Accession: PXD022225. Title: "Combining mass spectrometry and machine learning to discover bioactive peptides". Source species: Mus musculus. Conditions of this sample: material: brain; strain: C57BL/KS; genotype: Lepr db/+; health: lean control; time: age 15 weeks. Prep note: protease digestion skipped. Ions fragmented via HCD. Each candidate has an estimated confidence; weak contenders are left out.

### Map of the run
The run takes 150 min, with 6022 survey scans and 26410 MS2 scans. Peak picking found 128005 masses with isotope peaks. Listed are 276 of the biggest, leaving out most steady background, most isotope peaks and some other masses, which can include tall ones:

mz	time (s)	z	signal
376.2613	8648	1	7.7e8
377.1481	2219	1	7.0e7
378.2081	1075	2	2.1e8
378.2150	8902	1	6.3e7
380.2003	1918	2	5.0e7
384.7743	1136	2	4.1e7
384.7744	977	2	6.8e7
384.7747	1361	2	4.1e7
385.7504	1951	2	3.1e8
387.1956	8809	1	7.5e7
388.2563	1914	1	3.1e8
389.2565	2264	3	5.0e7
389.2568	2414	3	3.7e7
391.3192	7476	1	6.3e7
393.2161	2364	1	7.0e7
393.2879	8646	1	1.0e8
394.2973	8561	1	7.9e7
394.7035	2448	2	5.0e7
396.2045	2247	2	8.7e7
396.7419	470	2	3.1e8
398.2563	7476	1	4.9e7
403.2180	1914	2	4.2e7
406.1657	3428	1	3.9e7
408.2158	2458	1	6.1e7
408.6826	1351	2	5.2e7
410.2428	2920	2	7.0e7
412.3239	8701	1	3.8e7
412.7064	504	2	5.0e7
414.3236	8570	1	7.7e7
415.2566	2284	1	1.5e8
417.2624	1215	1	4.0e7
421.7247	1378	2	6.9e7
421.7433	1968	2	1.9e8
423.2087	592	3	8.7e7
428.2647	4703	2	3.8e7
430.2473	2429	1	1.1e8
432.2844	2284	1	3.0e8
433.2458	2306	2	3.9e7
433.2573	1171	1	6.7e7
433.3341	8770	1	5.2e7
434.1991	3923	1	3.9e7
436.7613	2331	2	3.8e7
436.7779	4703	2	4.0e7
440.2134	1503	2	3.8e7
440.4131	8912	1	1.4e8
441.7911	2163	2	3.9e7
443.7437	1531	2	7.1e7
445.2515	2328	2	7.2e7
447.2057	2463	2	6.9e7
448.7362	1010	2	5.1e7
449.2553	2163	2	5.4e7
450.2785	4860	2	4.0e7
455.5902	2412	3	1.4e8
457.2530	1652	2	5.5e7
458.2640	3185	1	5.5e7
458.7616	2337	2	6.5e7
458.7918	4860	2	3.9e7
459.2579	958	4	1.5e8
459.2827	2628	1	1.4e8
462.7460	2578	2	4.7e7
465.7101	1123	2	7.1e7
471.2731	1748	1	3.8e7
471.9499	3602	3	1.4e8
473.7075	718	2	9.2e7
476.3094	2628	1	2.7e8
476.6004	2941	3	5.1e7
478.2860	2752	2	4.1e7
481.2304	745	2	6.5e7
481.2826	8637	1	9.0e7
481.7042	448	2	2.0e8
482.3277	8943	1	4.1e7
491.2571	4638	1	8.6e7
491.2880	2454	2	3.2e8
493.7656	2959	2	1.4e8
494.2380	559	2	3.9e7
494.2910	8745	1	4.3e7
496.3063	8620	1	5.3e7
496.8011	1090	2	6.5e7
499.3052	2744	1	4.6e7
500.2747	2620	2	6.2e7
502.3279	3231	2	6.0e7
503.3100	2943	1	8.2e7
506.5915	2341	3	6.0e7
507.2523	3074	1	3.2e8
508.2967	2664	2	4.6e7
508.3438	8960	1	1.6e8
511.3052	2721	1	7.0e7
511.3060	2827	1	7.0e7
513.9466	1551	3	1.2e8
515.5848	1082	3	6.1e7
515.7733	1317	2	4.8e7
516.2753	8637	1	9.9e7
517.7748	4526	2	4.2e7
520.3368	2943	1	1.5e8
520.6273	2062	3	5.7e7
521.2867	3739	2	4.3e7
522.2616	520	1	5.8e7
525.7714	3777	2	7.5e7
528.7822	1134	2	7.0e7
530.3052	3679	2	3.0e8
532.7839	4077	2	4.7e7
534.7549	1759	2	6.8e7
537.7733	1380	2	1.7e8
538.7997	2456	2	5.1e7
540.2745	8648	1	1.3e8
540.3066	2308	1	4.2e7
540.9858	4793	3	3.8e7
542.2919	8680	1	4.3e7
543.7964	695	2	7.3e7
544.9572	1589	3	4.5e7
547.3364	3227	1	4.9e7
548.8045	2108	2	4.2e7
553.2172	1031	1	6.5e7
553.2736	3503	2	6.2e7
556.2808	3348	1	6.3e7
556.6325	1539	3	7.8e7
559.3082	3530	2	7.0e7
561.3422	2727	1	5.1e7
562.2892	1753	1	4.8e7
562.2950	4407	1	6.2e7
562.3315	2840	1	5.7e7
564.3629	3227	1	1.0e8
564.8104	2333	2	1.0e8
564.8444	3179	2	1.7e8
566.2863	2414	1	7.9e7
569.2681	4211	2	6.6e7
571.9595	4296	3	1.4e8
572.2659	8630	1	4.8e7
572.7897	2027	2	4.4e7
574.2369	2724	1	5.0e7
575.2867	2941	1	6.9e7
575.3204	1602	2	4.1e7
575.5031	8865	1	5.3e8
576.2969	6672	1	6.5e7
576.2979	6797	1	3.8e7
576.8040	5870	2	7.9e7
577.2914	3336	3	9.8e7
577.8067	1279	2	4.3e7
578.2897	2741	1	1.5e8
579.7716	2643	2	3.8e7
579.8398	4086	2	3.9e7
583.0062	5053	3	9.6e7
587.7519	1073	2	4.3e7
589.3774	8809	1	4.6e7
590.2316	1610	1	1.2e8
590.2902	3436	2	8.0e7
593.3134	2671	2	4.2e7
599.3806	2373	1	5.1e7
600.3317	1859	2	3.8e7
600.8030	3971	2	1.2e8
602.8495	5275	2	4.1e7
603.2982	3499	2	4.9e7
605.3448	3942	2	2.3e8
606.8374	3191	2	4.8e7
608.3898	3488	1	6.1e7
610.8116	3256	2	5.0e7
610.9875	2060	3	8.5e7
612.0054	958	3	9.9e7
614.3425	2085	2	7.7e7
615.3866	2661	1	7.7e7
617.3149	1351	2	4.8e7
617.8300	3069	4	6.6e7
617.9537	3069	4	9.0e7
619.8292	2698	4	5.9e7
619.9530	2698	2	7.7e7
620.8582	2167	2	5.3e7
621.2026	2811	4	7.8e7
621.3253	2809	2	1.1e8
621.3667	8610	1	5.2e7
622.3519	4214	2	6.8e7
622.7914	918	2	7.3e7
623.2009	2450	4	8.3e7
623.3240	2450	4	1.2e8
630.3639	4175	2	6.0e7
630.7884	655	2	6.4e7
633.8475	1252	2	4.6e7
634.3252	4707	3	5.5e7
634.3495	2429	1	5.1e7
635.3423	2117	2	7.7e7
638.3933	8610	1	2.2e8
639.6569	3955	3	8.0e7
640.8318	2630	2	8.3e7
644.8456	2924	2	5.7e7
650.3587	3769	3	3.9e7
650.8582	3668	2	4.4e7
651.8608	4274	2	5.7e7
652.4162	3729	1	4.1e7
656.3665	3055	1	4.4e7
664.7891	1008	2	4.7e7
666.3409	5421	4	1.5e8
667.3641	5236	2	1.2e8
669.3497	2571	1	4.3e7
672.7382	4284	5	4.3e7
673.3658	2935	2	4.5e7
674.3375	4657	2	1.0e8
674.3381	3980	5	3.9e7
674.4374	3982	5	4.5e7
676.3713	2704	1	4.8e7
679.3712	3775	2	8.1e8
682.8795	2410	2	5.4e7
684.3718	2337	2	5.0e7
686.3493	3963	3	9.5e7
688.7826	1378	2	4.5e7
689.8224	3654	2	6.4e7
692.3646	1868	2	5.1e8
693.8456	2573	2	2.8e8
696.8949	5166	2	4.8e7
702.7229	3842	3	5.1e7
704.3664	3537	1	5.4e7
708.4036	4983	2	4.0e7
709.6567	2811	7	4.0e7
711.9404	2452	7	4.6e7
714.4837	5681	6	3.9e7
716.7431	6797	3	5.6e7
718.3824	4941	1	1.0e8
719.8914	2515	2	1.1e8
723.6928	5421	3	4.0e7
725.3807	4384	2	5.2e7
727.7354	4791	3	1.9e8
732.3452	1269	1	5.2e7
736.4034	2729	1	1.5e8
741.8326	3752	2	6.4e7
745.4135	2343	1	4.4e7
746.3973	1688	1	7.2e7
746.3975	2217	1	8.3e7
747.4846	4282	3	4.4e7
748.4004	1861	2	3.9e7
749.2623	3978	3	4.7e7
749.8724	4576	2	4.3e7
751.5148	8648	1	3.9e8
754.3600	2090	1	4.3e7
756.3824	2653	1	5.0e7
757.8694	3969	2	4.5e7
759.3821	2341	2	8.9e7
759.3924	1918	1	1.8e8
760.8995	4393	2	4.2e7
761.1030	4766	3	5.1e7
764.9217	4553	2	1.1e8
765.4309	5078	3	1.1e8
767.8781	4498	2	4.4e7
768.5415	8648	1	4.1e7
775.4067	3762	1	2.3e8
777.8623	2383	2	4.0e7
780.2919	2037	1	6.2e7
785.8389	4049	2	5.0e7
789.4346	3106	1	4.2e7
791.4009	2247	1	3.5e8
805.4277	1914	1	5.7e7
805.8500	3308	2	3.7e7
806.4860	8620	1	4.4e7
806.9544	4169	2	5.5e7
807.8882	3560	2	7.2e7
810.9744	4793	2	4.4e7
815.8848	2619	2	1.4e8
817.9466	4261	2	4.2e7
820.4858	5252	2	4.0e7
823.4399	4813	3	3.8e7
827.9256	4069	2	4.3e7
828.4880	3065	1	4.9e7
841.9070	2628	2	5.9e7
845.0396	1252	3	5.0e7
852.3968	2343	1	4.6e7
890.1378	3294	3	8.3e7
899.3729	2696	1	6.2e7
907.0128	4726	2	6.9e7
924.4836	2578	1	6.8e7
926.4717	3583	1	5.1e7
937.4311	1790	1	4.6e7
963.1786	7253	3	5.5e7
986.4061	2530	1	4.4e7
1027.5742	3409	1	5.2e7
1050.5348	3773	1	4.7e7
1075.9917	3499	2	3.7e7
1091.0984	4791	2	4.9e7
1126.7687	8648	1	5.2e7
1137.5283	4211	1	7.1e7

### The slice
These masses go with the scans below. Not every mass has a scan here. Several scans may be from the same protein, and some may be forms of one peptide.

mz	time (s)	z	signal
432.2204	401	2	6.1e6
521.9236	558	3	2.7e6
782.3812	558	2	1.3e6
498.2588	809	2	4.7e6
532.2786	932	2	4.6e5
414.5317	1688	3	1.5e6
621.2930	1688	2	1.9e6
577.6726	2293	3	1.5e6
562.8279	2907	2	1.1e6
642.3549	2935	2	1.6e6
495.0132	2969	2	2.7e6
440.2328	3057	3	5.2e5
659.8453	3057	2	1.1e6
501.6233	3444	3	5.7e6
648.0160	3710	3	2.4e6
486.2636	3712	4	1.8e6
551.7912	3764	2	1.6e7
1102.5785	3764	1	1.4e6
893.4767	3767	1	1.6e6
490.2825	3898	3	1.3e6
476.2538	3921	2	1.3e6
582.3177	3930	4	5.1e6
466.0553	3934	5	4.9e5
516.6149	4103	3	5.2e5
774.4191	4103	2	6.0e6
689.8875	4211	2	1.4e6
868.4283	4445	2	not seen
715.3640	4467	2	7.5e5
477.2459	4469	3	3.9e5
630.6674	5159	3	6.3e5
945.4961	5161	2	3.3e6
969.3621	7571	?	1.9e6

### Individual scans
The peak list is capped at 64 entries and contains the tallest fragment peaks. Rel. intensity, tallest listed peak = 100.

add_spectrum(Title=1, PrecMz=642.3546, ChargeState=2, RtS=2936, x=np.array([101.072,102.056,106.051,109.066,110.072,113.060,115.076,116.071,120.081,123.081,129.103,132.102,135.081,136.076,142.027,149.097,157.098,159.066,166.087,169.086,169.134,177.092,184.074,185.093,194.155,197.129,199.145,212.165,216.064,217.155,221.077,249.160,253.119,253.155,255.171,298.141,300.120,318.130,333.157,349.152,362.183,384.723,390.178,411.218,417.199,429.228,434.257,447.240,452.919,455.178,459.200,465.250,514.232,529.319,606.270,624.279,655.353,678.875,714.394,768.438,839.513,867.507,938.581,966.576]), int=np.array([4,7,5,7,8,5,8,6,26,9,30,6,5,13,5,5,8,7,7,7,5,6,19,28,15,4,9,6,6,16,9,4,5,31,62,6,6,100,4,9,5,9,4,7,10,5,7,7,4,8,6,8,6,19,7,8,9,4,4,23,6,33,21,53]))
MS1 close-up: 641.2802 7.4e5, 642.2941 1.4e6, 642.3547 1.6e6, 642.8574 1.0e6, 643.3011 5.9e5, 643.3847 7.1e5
Peak identities: 221.08 [y2 +SD]; 318.13 [y3 +P]; 417.20 [y4 +V]; 655.35 [b6]; 768.44 [b7 +L]; 384.72 [b7^2]; 867.51 [b8 +V]; 434.26 [b8^2]; 966.58 [b9 +V]; 300.12 [y3-18]; 101.07 [a1]; 839.51 [a8]; 938.58 [a9]
ID: QRGDVVLVVPSD
Confidence: 85%
Protein: Amphiphysin (Amph, Q7TQF7)

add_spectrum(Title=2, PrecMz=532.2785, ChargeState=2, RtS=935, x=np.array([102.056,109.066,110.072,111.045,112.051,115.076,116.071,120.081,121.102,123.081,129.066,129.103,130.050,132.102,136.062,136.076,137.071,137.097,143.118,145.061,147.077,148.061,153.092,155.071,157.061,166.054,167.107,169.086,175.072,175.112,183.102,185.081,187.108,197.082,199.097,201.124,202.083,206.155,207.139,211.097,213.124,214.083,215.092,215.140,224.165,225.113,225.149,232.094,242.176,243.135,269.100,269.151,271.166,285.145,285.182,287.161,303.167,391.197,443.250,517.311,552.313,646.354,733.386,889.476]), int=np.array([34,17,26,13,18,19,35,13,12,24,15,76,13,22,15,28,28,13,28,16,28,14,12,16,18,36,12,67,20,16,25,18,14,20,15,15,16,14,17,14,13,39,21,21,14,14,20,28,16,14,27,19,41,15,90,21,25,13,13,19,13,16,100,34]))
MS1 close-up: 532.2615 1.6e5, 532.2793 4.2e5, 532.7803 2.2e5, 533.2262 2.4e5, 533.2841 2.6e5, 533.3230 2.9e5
Peak identities: 517.31 [y4]; 646.35 [y5 +E]; 733.39 [y6 +S]; 889.48 [y8 +GV]; 175.07 [b2 +SS]; 232.09 [b3 +G]; 102.06 [y1-18]; 157.06 [b2-18]; 214.08 [b3-18]; 147.08 [a2]
ID: SSGVSEIRQT
Confidence: 99%
Protein: Heat shock protein beta-1 (Hspb1, P14602)

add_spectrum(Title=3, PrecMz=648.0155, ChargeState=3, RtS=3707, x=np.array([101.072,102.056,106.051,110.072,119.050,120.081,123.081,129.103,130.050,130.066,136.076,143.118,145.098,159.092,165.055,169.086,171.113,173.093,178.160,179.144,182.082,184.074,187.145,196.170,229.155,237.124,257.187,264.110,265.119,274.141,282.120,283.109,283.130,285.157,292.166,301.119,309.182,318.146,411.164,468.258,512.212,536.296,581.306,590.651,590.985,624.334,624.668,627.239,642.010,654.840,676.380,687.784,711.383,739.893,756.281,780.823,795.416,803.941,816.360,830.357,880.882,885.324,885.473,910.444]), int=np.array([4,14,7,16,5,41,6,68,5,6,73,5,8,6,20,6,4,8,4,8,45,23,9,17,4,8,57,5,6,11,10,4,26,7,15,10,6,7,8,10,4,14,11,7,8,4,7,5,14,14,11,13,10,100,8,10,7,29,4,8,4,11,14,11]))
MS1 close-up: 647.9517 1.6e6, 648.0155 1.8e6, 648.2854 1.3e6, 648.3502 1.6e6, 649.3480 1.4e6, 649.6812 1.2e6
Peak identities: 468.26 [y7^2]; 581.31 [y9^2 +PE]; 654.84 [y10^2 +F]; 711.38 [y11^2 +L]; 739.89 [y12^2 +G]; 803.94 [y13^2 +K]; 536.30 [y13^3]; 885.47 [y14^2 +Y]; 590.65 [y14^3]; 624.33 [y15^3 +T]; 173.09 [b2 +AT]; 130.05 [y1-18]; 318.15 [b3-18]; 145.10 [a2]; 642.01 [parent-18^3]; 102.06 [immonium E]; 120.08 [immonium F]; 136.08 [immonium Y]; 590.99 [y14^3 M+1]; 624.67 [y15^3 M+1]
ID: ATYKGLFPENFTRRLE
Confidence: 90%
Protein: Amphiphysin (Amph, Q7TQF7)

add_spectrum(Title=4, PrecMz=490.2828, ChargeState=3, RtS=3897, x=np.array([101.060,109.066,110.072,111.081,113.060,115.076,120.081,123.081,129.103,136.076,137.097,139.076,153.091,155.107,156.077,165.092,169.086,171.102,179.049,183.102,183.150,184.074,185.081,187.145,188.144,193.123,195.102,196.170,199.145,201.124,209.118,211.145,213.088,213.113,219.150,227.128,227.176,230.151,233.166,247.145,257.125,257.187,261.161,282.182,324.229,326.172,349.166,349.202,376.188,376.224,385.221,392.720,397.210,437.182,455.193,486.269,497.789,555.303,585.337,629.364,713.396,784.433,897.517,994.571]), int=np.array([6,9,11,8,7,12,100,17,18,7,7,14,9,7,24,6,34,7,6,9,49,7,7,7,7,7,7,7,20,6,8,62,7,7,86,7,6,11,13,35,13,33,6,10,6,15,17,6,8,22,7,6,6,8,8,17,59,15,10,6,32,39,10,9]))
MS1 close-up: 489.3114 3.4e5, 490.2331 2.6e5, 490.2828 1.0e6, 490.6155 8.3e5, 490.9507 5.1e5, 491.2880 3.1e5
Peak identities: 156.08 [y1 +H]; 257.13 [y2 +T]; 385.22 [y3 +K]; 486.27 [y4 +T]; 585.34 [y5 +V]; 713.40 [y7 +GA]; 784.43 [y8 +A]; 392.72 [y8^2]; 897.52 [y9 +L]; 994.57 [y10 +P]; 497.79 [y10^2]; 555.30 [y11^2 +D]; 247.15 [b2 +VF]; 219.15 [a2]; 183.15 [int(PL-28)]; 201.12 [int(VT)]; 211.15 [int(PL)]; 213.09 [int(DP)]; 230.15 [int(TK)]; 233.17 [int(FL-28)]; 261.16 [int(FL)]; 282.18 [int(PLA)]; 326.17 [int(LDP)]; 376.19 [int(FLD)]; 397.21 [int(DPLA)]; 110.07 [immonium H]; 120.08 [immonium F]
ID: VFLDPLAGAVTKTH
Confidence: 99%
Protein: WASH complex subunit 1 (Washc1, Q8VDD8)

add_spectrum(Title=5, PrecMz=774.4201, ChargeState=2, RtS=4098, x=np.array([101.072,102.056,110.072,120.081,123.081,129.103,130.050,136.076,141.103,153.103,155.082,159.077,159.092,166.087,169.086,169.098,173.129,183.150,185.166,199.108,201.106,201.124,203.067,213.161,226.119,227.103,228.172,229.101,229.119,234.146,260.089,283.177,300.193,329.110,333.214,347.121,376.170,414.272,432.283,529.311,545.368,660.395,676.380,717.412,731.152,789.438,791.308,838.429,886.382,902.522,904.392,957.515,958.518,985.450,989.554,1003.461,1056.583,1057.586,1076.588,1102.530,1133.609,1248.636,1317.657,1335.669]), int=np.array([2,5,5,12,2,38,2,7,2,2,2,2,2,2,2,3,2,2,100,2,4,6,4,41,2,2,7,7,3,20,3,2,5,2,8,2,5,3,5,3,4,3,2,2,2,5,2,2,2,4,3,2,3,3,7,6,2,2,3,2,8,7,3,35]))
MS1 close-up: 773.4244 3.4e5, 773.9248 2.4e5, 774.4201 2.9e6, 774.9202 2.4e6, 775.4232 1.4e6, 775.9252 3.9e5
Peak identities: 234.15 [y2 +KS]; 333.21 [y3 +V]; 432.28 [y4 +V]; 545.37 [y5 +L]; 660.40 [y6 +D]; 789.44 [y7 +E]; 902.52 [y8 +L]; 989.55 [y9 +S]; 1076.59 [y10 +S]; 1133.61 [y11 +G]; 1248.64 [y12 +D]; 1335.67 [y13 +S]; 213.16 [b2 +VI]; 300.19 [b3 +S]; 1003.46 [b10]; 414.27 [y4-18]; 1317.66 [y13-18]; 985.45 [b10-18]; 185.17 [a2]; 173.13 [int(IS-28)]; 201.12 [int(IS)]; 203.07 [int(SD)]; 228.17 [int(VK)]; 229.12 [int(DL)]; 260.09 [int(SDG)]; 347.12 [int(SDGS)]; 102.06 [immonium E]
ID: VISDGSSLEDLVVKS
Confidence: 99%
Protein: Polyadenylate-binding protein-interacting protein 2 (Paip2, Q9D6V8)
Looks chimeric with: PMFIVNTNVPRASV [z=2] - 229.10 [b2]; 376.17 [b3]; 529.31 [y5]; 957.52 [y9]; 1056.58 [y10]

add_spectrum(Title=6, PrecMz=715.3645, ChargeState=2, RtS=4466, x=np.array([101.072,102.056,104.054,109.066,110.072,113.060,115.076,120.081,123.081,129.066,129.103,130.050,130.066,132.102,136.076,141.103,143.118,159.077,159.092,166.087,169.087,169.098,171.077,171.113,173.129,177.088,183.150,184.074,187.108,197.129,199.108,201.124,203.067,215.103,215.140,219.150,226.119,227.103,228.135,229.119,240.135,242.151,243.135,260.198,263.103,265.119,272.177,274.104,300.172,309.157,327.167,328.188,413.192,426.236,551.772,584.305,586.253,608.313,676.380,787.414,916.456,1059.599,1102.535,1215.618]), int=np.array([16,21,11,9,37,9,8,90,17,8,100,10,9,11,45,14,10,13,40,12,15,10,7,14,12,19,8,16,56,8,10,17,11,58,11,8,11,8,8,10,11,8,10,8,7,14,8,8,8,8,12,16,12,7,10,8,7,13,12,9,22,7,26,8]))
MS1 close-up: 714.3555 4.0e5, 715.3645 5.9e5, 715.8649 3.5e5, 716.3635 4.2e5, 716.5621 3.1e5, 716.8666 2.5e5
Peak identities: 132.10 [y1 +L]; 260.20 [y2 +K]; 787.41 [y6]; 916.46 [y7 +E]; 1102.54 [y8 +W]; 551.77 [y8^2]; 1215.62 [y9 +L]; 608.31 [y9^2]; 215.10 [b2 +DV]; 328.19 [b3 +L]; 187.11 [a2]; 413.19 [int(FHQ)]; 101.07 [immonium Q]; 102.06 [immonium E]; 110.07 [immonium H]; 120.08 [immonium F]; 159.09 [immonium W]
ID: DVLWEDFHQKL
Confidence: 99%
Protein: Amphiphysin (Amph, Q7TQF7)

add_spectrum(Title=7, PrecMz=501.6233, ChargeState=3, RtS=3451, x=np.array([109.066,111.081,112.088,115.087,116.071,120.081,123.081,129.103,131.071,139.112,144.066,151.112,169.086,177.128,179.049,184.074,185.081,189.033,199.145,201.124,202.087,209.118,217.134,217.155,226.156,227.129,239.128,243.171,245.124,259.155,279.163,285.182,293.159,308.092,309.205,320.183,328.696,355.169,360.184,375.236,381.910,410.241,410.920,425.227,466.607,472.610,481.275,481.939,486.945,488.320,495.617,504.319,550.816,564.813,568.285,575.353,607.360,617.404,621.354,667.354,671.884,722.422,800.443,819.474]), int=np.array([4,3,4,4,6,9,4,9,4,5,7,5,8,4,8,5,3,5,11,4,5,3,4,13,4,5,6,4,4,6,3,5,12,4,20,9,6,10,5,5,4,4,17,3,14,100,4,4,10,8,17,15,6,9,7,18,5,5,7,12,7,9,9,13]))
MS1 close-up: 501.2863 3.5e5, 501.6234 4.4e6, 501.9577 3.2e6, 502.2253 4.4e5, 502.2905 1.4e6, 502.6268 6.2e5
Peak identities: 375.24 [y3 +LRS]; 488.32 [y4 +L]; 575.35 [y5 +S]; 722.42 [y6 +F]; 819.47 [y7 +P]; 410.24 [y7^2]; 410.92 [y10^3 +RRV]; 144.07 [b1 +[+42.0106]-T]; 293.16 [b4^2 +ERR]; 564.81 [b9^2]; 621.35 [b10^2 +L]; 245.12 [y2-17]; 607.36 [y10-17^2]; 671.88 [y11-17^2]; 568.29 [b4-17]; 667.35 [b5-17]; 116.07 [a1]; 495.62 [parent-18^3]; 112.09 [immonium R-17]; 120.08 [immonium F]
ID: [+42.0106]-TERRVPFSLLRS
Confidence: 99%
Protein: Heat shock protein beta-1 (Hspb1, P14602)

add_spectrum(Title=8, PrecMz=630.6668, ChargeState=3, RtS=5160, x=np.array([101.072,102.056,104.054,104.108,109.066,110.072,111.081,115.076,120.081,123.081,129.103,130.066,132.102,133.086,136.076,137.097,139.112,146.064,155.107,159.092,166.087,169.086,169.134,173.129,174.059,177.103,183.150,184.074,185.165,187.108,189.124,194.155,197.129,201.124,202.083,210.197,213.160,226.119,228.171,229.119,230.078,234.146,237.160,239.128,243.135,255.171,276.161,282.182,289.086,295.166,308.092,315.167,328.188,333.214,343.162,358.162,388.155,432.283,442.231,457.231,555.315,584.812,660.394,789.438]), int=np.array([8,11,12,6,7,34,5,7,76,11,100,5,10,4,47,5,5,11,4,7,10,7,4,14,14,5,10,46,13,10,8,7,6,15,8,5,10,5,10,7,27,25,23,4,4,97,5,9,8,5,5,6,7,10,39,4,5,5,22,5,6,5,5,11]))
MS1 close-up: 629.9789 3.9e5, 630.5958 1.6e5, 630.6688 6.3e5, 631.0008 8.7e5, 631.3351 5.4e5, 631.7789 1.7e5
Relative to scan 5, the neutral mass is about 342.15 Da heavier. The peaks in common include that scan's y2, y3, y4, y6 and y7. Moved by the same mass: scan 5's b2 to 555.32 (b5 here).
Peak identities: 234.15 [y2 +KS]; 333.21 [y3 +V]; 432.28 [y4 +V]; 660.39 [y6 +DL]; 789.44 [y7 +E]; 230.08 [b2 +ND]; 343.16 [b3 +L]; 442.23 [b4 +V]; 555.32 [b5 +I]; 202.08 [a2]; 315.17 [a3]; 102.06 [immonium E]
ID: NDLVISDGSSLEDLVVKS
Confidence: 99%
Protein: Polyadenylate-binding protein-interacting protein 2 (Paip2, Q9D6V8)

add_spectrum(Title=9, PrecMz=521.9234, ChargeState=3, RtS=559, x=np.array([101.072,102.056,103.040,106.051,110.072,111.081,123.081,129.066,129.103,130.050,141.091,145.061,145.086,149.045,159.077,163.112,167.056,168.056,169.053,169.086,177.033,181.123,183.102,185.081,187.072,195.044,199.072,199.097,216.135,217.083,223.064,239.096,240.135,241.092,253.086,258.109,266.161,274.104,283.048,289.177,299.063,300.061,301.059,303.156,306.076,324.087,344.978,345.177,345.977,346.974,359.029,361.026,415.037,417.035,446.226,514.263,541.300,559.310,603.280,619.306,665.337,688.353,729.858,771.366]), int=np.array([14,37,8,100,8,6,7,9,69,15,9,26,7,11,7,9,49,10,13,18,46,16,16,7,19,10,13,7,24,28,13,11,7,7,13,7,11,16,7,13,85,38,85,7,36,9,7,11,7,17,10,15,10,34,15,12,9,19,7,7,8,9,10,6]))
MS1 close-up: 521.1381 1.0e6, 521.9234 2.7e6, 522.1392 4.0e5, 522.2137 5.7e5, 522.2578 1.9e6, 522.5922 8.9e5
Peak identities: 106.05 [y1 +S]; 619.31 [y6]; 216.14 [b2 +SK]; 345.18 [b3 +E]; 446.23 [b4 +T]; 559.31 [b5 +I]; 688.35 [b6 +E]; 665.34 [b12^2]; 729.86 [b13^2 +E]; 217.08 [y2-18]; 274.10 [y3-18]; 541.30 [b5-18]; 258.11 [int(AGE)]; 514.26 [int(QEKQ)]; 101.07 [immonium Q]; 102.06 [immonium E]
ID: SKETIEQEKQAGES
Confidence: 99%
Protein: Thymosin beta-4 (Tmsb4x, P20065)

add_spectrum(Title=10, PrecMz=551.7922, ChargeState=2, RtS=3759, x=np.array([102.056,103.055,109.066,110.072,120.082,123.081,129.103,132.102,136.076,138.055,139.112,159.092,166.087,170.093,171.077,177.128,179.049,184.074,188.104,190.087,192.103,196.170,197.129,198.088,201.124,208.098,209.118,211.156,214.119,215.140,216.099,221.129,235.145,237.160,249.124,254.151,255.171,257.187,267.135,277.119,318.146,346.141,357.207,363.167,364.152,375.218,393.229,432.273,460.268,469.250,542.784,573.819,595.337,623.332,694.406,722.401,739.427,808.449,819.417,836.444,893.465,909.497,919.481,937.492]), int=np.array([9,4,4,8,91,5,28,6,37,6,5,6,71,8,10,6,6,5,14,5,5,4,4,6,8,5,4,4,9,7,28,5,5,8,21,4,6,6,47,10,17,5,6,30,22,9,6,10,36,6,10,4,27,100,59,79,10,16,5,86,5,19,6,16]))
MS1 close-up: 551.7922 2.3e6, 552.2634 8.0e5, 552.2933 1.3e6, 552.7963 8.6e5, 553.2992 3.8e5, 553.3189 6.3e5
Peak identities: 166.09 [y1 +F]; 267.14 [y2 +T]; 460.27 [b4]; 623.33 [b5 +Y]; 722.40 [b6 +V]; 836.44 [b7 +N]; 937.49 [b8 +T]; 469.25 [b8^2]; 249.12 [y2-18]; 363.17 [y3-18]; 364.15 [y3-17]; 819.42 [b7-17]; 919.48 [b8-18]; 432.27 [a4]; 595.34 [a5]; 694.41 [a6]; 808.45 [a7]; 909.50 [a8]; 542.78 [parent-18^2]; 188.10 [int(NT-28)]; 198.09 [int(NT-18)]; 214.12 [int(VN)]; 216.10 [int(NT)]; 120.08 [immonium F]; 136.08 [immonium Y]
ID: RVGFYVNTF
Confidence: 99%
Protein: Amphiphysin (Amph, Q7TQF7) (or a close relative)

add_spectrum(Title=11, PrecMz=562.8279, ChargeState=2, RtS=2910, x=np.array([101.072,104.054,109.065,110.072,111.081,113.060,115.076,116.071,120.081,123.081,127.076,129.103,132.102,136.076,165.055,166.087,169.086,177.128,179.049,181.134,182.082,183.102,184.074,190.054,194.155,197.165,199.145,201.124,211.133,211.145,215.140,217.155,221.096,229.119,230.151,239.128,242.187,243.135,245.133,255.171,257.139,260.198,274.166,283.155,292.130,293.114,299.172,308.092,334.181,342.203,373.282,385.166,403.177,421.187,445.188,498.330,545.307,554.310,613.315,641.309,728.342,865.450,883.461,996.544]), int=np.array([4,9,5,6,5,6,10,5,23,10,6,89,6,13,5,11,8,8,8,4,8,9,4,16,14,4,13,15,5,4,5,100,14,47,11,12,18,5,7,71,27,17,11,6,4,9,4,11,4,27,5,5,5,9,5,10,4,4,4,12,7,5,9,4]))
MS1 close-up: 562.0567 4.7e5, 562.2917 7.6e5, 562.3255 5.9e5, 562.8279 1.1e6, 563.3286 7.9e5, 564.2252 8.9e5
Peak identities: 132.10 [y1 +L]; 260.20 [y2 +K]; 883.46 [y7]; 996.54 [y8 +L]; 242.19 [b2 +KL]; 865.45 [b7]; 554.31 [parent-17^2]; 104.05 [immonium M]; 136.08 [immonium Y]
ID: KLYEVMTKL
Confidence: 90%
Protein: Amphiphysin (Amph, Q7TQF7)

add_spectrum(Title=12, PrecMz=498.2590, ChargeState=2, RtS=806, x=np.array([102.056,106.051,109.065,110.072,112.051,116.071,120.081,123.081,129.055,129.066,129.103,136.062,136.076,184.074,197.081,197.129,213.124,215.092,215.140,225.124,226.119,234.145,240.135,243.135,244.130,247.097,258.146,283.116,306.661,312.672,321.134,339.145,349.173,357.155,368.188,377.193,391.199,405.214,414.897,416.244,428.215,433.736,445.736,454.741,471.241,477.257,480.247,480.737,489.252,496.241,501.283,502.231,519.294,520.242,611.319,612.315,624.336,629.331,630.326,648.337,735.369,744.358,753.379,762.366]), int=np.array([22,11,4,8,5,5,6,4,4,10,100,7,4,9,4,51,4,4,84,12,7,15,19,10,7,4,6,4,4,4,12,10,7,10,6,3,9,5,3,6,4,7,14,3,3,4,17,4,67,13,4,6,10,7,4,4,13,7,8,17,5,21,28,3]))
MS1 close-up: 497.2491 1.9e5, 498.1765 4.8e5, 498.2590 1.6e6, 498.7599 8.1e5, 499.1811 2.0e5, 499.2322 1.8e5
Peak identities: 106.05 [y1 +S]; 234.15 [y2 +K]; 349.17 [y3 +D]; 496.24 [y4 +F]; 624.34 [y5 +K]; 312.67 [y5^2]; 753.38 [y6 +E]; 377.19 [y6^2]; 433.74 [y7^2 +I]; 243.14 [b2 +EI]; 762.37 [b6]; 445.74 [b7^2 +K]; 735.37 [y6-18]; 368.19 [y6-18^2]; 225.12 [b2-18]; 629.33 [b5-18]; 744.36 [b6-18]; 102.06 [a1]; 215.14 [a2]; 489.25 [parent-18^2]; 240.14 [int(EK-18)]; 244.13 [int(DK)]; 258.15 [int(EK)]; 391.20 [int(KFD)]; 405.21 [int(EKF)]; 519.29 [int(KFDK)]; 520.24 [int(EKFD)]; 120.08 [immonium F]
ID: EIEKFDKS
Confidence: 99%
Protein: Thymosin beta-4 (Tmsb4x, P20065)

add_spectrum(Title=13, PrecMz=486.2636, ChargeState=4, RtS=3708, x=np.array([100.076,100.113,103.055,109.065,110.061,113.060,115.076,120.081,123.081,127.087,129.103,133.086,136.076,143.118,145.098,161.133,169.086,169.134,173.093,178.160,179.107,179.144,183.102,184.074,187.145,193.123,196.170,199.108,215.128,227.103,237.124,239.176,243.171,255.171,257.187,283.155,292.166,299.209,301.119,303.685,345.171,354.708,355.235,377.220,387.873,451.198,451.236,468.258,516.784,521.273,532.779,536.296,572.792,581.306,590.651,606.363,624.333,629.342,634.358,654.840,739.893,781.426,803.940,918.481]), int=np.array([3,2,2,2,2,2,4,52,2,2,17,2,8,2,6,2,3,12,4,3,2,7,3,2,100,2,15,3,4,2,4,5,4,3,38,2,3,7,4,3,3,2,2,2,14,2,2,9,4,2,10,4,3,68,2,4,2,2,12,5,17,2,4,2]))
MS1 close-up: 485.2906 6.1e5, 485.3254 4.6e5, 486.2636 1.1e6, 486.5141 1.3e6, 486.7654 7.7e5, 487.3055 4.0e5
The same neutral mass as scan 3, in a different charge state and at about the same time. The peaks in common include that scan's y7^2, y9^2, y10^2, y12^2, y13^2, y13^3, y14^3 and y15^3.
Peak identities: 468.26 [y7^2]; 532.78 [y8^2 +E]; 581.31 [y9^2 +P]; 387.87 [y9^3]; 654.84 [y10^2 +F]; 739.89 [y12^2 +GL]; 803.94 [y13^2 +K]; 536.30 [y13^3]; 590.65 [y14^3 +Y]; 624.33 [y15^3 +T]; 173.09 [b2 +AT]; 521.27 [b5 +YKG]; 634.36 [b6 +L]; 781.43 [b7 +F]; 918.48 [y7-17]; 572.79 [y9-17^2]; 145.10 [a2]; 606.36 [a6]; 199.11 [int(PE-28)]; 227.10 [int(PE)]; 292.17 [int(YK)]; 299.21 [int(KGL)]; 120.08 [immonium F]; 136.08 [immonium Y]
ID: ATYKGLFPENFTRRLE
Confidence: 99%
Protein: Amphiphysin (Amph, Q7TQF7)

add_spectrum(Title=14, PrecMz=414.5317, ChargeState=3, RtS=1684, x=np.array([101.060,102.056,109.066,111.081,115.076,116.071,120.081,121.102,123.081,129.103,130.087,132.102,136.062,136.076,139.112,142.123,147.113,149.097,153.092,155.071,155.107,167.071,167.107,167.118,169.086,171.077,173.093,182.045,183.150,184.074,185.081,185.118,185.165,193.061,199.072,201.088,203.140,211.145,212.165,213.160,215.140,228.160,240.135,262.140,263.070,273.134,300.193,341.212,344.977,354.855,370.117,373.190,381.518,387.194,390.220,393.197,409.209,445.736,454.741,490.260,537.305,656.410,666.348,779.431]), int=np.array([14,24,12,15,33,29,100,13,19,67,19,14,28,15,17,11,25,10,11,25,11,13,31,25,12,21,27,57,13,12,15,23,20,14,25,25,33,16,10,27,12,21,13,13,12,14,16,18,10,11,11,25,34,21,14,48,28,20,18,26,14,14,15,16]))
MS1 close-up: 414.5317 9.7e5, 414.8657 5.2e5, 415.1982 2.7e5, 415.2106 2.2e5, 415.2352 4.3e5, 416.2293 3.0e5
Peak identities: 147.11 [y1 +K]; 262.14 [y2 +D]; 409.21 [y3 +F]; 537.31 [y4 +K]; 666.35 [y5 +E]; 779.43 [y6 +I]; 390.22 [y6^2]; 454.74 [y7^2 +E]; 490.26 [y8^2 +A]; 263.07 [b2 +DM[+15.9949]]; 129.10 [y1-18]; 130.09 [y1-17]; 445.74 [y7-18^2]; 199.07 [b2-64]; 393.20 [parent-64^3]; 102.06 [immonium E]; 120.08 [immonium F]
ID: DM[+15.9949]AEIEKFDK
Confidence: 99%
Protein: Thymosin beta-4 (Tmsb4x, P20065)

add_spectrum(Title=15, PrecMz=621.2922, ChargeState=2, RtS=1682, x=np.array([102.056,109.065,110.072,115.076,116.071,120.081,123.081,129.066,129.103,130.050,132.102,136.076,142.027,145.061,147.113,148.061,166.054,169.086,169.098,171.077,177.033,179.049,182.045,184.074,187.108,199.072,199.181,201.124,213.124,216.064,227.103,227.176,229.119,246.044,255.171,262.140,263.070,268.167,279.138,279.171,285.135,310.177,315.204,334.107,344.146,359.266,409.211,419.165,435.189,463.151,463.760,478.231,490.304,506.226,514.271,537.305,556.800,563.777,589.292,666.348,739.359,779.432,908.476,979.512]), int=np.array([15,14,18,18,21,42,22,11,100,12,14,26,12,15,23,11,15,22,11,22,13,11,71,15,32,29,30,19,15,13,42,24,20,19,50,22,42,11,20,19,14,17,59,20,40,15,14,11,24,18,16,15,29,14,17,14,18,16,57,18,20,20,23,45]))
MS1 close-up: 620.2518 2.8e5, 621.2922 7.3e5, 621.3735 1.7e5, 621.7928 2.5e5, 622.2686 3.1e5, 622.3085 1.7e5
The same neutral mass as scan 14, in a different charge state and at about the same time. Recurring here: scan 14's b2, y1, y2, y3, y4, y5 and y6.
Peak identities: 147.11 [y1 +K]; 262.14 [y2 +D]; 409.21 [y3 +F]; 537.31 [y4 +K]; 666.35 [y5 +E]; 779.43 [y6 +I]; 908.48 [y7 +E]; 979.51 [y8 +A]; 563.78 [y9^2 +M[+15.9949]]; 263.07 [b2 +DM[+15.9949]]; 334.11 [b3 +A]; 463.15 [b4 +E]; 129.10 [y1-18]; 199.07 [b2-64]; 589.29 [parent-64^2]; 102.06 [immonium E]; 120.08 [immonium F]
ID: DM[+15.9949]AEIEKFDK
Confidence: 99%
Protein: Thymosin beta-4 (Tmsb4x, P20065)

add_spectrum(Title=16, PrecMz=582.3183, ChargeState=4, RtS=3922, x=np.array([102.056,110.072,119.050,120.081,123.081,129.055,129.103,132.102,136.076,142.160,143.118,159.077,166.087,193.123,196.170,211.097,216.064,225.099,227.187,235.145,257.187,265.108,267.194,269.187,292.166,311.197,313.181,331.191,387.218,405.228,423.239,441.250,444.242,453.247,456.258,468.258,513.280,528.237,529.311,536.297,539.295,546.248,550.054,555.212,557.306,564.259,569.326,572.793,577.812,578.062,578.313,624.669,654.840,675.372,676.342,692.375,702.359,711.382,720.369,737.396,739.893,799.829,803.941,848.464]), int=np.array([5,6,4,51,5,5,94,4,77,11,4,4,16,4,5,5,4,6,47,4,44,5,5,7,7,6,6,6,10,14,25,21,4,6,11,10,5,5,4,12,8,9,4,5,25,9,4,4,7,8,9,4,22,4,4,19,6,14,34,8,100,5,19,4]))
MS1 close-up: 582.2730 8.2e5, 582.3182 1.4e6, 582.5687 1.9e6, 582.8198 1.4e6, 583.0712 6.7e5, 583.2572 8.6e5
Relative to scan 13, the neutral mass is about 384.22 Da heavier. Recurring here: that scan's y7^2, y10^2, y12^2, y13^2 and y13^3. Shifted by that mass: scan 13's b2 to 557.31 (b5 here).
Peak identities: 468.26 [y7^2]; 654.84 [y10^2 +FPE]; 711.38 [y11^2 +L]; 739.89 [y12^2 +G]; 803.94 [y13^2 +K]; 536.30 [y13^3]; 456.26 [b4]; 557.31 [b5 +T]; 720.37 [b6 +Y]; 848.46 [b7 +K]; 453.25 [b8^2 +G]; 572.79 [y9-17^2]; 539.30 [b5-18]; 702.36 [b6-18]; 444.24 [b8-18^2]; 529.31 [a5]; 692.38 [a6]; 577.81 [parent-18^4]; 578.06 [parent-17^4]; 292.17 [int(YK)]; 387.22 [int(FTR-18)]; 405.23 [int(FTR)]; 102.06 [immonium E]; 120.08 [immonium F]; 136.08 [immonium Y]; 578.31 [parent-17^4 M+1]
ID: RDLATYKGLFPENFTRRLE
Confidence: 90%
Protein: Amphiphysin (Amph, Q7TQF7)

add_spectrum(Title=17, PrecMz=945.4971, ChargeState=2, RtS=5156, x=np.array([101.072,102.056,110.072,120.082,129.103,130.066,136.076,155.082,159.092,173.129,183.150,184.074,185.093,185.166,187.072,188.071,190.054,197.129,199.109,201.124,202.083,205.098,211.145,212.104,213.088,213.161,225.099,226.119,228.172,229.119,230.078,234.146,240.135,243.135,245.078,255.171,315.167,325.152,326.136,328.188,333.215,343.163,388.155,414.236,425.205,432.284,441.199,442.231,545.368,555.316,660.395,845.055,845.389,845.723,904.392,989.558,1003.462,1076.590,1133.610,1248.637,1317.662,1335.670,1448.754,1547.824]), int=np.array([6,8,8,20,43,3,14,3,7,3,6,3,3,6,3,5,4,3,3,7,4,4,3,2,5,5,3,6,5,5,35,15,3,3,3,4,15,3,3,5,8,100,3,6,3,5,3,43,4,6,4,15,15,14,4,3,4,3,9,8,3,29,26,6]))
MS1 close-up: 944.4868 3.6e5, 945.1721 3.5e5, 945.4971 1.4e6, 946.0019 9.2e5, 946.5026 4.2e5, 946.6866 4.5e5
The same neutral mass as scan 8, at another charge and at about the same time. Recurring here: that scan's b2, b3, b4, b5, y2, y3, y4 and y6.
Peak identities: 234.15 [y2 +KS]; 333.22 [y3 +V]; 432.28 [y4 +V]; 545.37 [y5 +L]; 660.40 [y6 +D]; 989.56 [y9 +SLE]; 1076.59 [y10 +S]; 1133.61 [y11 +G]; 1248.64 [y12 +D]; 1335.67 [y13 +S]; 1448.75 [y14 +I]; 1547.82 [y15 +V]; 230.08 [b2 +ND]; 343.16 [b3 +L]; 442.23 [b4 +V]; 555.32 [b5 +I]; 1317.66 [y13-18]; 325.15 [b3-18]; 326.14 [b3-17]; 425.21 [b4-17]; 202.08 [a2]; 315.17 [a3]; 414.24 [a4]; 173.13 [int(IS-28)]; 185.17 [int(LV-28)]; 201.12 [int(IS)]; 213.16 [int(LV)]; 228.17 [int(VK)]; 229.12 [int(DL)]; 243.14 [int(LE)]; 245.08 [int(ED)]; 328.19 [int(DLV)]; 102.06 [immonium E]
ID: NDLVISDGSSLEDLVVKS
Confidence: 99%
Protein: Polyadenylate-binding protein-interacting protein 2 (Paip2, Q9D6V8)

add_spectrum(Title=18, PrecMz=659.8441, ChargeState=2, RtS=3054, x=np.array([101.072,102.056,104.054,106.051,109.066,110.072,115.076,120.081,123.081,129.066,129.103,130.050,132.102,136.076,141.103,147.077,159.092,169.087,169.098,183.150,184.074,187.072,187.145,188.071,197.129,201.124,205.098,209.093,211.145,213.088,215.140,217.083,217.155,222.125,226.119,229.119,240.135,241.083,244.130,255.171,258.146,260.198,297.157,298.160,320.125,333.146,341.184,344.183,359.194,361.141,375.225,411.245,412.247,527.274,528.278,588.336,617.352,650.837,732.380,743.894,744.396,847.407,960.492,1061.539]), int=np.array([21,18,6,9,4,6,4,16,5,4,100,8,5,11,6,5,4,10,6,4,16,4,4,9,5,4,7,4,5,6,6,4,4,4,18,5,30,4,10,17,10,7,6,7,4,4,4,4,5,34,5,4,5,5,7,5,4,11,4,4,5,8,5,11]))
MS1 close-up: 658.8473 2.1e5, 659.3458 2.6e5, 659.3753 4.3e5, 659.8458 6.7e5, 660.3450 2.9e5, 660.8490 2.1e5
Peak identities: 132.10 [y1 +L]; 260.20 [y2 +K]; 375.23 [y3 +D]; 617.35 [y5 +LE]; 732.38 [y6 +D]; 847.41 [y7 +D]; 960.49 [y8 +I]; 1061.54 [y9 +T]; 258.15 [b2 +EK]; 359.19 [b3 +T]; 240.14 [b2-18]; 341.18 [b3-18]; 102.06 [a1]; 650.84 [parent-18^2]
ID: EKTIDDLEDKL
Confidence: 99%
Protein: Tropomyosin 3, related sequence 7 (Tpm3-rs7, D3Z2H9)

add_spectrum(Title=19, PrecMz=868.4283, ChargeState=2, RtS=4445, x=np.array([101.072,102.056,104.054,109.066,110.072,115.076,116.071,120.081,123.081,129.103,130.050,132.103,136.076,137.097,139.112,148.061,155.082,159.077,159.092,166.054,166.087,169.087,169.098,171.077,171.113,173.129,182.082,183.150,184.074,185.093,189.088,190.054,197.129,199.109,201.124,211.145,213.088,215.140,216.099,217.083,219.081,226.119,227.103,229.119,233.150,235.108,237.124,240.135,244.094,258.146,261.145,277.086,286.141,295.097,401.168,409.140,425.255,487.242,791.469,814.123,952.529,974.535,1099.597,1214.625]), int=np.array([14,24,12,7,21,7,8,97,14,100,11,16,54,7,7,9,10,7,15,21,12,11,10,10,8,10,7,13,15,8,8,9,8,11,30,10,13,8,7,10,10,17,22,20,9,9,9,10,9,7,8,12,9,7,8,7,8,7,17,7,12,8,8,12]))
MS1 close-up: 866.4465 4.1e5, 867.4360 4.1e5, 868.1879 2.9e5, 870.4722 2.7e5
Peak identities: 166.05 [y1 +M[+15.9949]]; 295.10 [y2 +E]; 409.14 [y3 +N]; 1099.60 [b9]; 1214.63 [b10 +D]; 277.09 [y2-18]; 101.07 [a1]; 102.06 [immonium E]; 104.05 [immonium M]
ID: QRMLDQTLLDLNEM[+15.9949]
Confidence: 90%
Protein: Tropomyosin 3, related sequence 7 (Tpm3-rs7, D3Z2H9)

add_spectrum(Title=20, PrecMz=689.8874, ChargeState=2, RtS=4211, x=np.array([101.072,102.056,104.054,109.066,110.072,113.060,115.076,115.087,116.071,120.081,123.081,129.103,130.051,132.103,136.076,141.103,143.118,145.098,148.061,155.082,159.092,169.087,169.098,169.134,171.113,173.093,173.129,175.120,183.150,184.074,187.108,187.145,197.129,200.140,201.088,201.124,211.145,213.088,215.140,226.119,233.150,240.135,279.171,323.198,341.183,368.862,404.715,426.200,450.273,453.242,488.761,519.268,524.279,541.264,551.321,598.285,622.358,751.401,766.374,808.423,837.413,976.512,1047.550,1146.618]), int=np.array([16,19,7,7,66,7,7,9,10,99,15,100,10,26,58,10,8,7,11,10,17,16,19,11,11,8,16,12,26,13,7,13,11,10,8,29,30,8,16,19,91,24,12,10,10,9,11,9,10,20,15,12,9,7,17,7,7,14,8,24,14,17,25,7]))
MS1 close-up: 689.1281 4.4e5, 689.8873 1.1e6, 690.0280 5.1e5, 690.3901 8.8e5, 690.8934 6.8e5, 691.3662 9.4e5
Peak identities: 132.10 [y1 +L]; 233.15 [y2 +T]; 211.15 [b2 +PL]; 450.27 [b5 +PAA]; 551.32 [b6 +T]; 622.36 [b7 +A]; 751.40 [b8 +E]; 808.42 [b9 +G]; 976.51 [b11 +PA]; 1047.55 [b12 +A]; 1146.62 [b13 +V]; 215.14 [y2-18]; 183.15 [a2]; 226.12 [int(GPA)]; 240.14 [int(PAA)]; 341.18 [int(PAAT)]; 541.26 [int(PAATAE)]; 102.06 [immonium E]
ID: PLPAATAEGPAAVTL
Confidence: 99%
Protein: Heat shock protein beta-1 (Hspb1, P14602)

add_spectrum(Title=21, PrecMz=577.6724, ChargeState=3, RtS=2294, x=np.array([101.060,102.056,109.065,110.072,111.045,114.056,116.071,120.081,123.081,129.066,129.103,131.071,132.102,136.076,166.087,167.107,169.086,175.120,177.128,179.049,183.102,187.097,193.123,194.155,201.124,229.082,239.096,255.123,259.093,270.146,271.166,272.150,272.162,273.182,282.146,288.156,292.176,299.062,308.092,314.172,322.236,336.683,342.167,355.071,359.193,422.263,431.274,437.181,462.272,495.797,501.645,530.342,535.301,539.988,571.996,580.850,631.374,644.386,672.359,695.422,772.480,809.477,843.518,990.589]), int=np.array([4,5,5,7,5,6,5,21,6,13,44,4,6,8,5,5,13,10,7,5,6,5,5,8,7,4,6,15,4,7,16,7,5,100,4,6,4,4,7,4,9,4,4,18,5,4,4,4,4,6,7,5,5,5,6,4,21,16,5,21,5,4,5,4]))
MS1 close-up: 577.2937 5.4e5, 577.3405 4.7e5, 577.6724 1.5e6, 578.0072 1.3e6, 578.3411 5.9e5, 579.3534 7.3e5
Peak identities: 175.12 [y1 +R]; 431.27 [y3 +QK]; 530.34 [y4 +V]; 644.39 [y5 +N]; 772.48 [y6 +K]; 843.52 [y7 +A]; 422.26 [y7^2]; 990.59 [y8 +F]; 495.80 [y8^2]; 580.85 [y10^2 +GI]; 631.37 [y11^2 +T]; 695.42 [y12^2 +K]; 501.65 [y13^3 +I]; 809.48 [y14^2 +D]; 539.99 [y14^3]; 114.06 [b1 +[+42.0106]-A]; 229.08 [b2 +D]; 342.17 [b3 +I]; 314.17 [a3]; 572.00 [parent-17^3]; 272.16 [int(TGI)]; 120.08 [immonium F]
ID: [+42.0106]-ADIKTGIFAKNVQKR
Confidence: 99%
Protein: Amphiphysin (Amph, Q7TQF7)

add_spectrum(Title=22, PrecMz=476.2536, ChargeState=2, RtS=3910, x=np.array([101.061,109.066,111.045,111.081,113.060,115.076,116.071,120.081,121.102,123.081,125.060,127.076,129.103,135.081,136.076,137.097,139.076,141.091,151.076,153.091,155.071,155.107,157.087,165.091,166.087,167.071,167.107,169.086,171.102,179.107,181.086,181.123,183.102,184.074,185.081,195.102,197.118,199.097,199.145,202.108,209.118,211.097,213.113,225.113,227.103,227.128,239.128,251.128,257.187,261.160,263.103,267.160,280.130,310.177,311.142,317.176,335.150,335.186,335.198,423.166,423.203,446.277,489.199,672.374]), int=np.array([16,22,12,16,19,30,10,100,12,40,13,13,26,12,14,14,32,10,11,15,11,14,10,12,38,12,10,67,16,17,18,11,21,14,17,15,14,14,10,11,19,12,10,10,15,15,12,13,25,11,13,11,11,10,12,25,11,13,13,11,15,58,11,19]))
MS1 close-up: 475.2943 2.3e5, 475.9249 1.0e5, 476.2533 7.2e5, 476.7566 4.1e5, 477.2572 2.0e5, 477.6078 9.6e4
Peak identities: 166.09 [y1 +F]; 280.13 [y2 +N]; 446.28 [b4]; 672.37 [b6 +PE]; 263.10 [y2-17]; 489.20 [y4-17]; 120.08 [immonium F]
ID: KGLFPENF
Confidence: 90%
Protein: Amphiphysin (Amph, Q7TQF7)

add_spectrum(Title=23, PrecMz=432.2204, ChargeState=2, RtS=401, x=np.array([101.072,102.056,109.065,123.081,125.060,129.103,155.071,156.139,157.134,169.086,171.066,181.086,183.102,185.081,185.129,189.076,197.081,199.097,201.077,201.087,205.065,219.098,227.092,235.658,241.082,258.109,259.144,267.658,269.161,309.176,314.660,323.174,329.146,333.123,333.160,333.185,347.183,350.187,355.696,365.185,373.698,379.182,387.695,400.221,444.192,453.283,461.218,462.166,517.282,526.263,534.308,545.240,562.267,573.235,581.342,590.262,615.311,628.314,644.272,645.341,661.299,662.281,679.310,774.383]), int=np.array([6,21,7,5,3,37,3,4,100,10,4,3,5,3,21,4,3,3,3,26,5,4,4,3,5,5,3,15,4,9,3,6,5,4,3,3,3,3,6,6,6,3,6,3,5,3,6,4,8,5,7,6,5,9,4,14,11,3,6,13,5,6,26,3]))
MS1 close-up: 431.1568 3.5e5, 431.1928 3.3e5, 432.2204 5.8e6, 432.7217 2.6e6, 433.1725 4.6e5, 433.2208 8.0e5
Peak identities: 219.10 [y2 +EA]; 679.31 [y6]; 185.13 [b2 +AI]; 517.28 [b5 +KGM[+15.9949]]; 259.14 [b5^2]; 645.34 [b6 +Q]; 323.17 [b6^2]; 774.38 [b7 +E]; 387.70 [b7^2]; 201.09 [y2-18]; 329.15 [y3-18]; 615.31 [y6-64]; 661.30 [y6-18]; 662.28 [y6-17]; 453.28 [b5-64]; 581.34 [b6-64]; 628.31 [b6-17]; 314.66 [b6-17^2]; 379.18 [b7-17^2]; 157.13 [a2]; 400.22 [parent-64^2]; 205.07 [int(GM[+15.9949])]; 258.11 [int(QE)]; 333.12 [int(GM[+15.9949]Q)]; 333.16 [int(KGM[+15.9949])]; 461.22 [int(KGM[+15.9949]Q)]; 462.17 [int(GM[+15.9949]QE)]; 101.07 [immonium Q]; 102.06 [immonium E]
ID: AIKGM[+15.9949]QEA
Confidence: 98%
Protein: Amphiphysin (Amph, Q7TQF7)

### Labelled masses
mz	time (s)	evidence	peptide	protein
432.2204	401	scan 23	AIKGM[+15.9949]QEA	Amph
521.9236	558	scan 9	SKETIEQEKQAGES	Tmsb4x
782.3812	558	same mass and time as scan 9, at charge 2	SKETIEQEKQAGES	Tmsb4x
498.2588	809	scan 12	EIEKFDKS	Tmsb4x
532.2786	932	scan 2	SSGVSEIRQT	Hspb1
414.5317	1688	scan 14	DM[+15.9949]AEIEKFDK	Tmsb4x
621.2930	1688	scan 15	DM[+15.9949]AEIEKFDK	Tmsb4x
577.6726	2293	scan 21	[+42.0106]-ADIKTGIFAKNVQKR	Amph
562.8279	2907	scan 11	KLYEVMTKL	Amph
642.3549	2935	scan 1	QRGDVVLVVPSD	Amph
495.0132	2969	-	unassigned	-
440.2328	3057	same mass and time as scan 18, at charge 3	EKTIDDLEDKL	Tpm3-rs7
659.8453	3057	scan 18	EKTIDDLEDKL	Tpm3-rs7
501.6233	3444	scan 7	[+42.0106]-TERRVPFSLLRS	Hspb1
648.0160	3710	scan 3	ATYKGLFPENFTRRLE	Amph
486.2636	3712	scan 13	ATYKGLFPENFTRRLE	Amph
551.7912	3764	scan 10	RVGFYVNTF	Amph (or a close relative)
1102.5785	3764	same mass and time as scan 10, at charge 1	RVGFYVNTF	Amph (or a close relative)
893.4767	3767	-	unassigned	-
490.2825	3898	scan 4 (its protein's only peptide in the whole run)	VFLDPLAGAVTKTH	Washc1 (rests on one peptide)
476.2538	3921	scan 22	KGLFPENF	Amph
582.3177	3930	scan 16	RDLATYKGLFPENFTRRLE	Amph
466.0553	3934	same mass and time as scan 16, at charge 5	RDLATYKGLFPENFTRRLE	Amph
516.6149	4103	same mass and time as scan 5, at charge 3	VISDGSSLEDLVVKS	Paip2
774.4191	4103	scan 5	VISDGSSLEDLVVKS	Paip2
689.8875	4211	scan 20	PLPAATAEGPAAVTL	Hspb1
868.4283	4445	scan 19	QRMLDQTLLDLNEM[+15.9949]	Tpm3-rs7
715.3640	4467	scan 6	DVLWEDFHQKL	Amph
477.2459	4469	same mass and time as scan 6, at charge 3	DVLWEDFHQKL	Amph
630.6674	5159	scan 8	NDLVISDGSSLEDLVVKS	Paip2
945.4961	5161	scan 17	NDLVISDGSSLEDLVVKS	Paip2
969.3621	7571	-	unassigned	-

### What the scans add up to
- Scans 1, 3, 6, 10, 11, 13, 16, 21, 22 and 23: 9 peptides of Amphiphysin (Amph, Q7TQF7). These scans cover residues 2-16, 66-73, 103-113, 198-206, 226-234, 635-646 and 668-686 of its 686 residues. 1 of the peptides could also come from a close relative.
- Scans 2, 7 and 20: 3 peptides of Heat shock protein beta-1 (Hspb1, P14602). These scans cover residues 2-13, 58-72 and 86-95 of its 209 residues.
- Scans 5, 8 and 17: 2 peptides of Polyadenylate-binding protein-interacting protein 2 (Paip2, Q9D6V8). These scans cover residues 92-109 of its 124 residues.
- Scans 9, 12, 14 and 15: 3 peptides of Thymosin beta-4 (Tmsb4x, P20065). These scans cover residues 12-22 and 37-50 of its 50 residues.
- Scans 18 and 19: 2 peptides of Tropomyosin 3, related sequence 7 (Tpm3-rs7, D3Z2H9). These scans cover residues 214-224 and 235-248 of its 248 residues.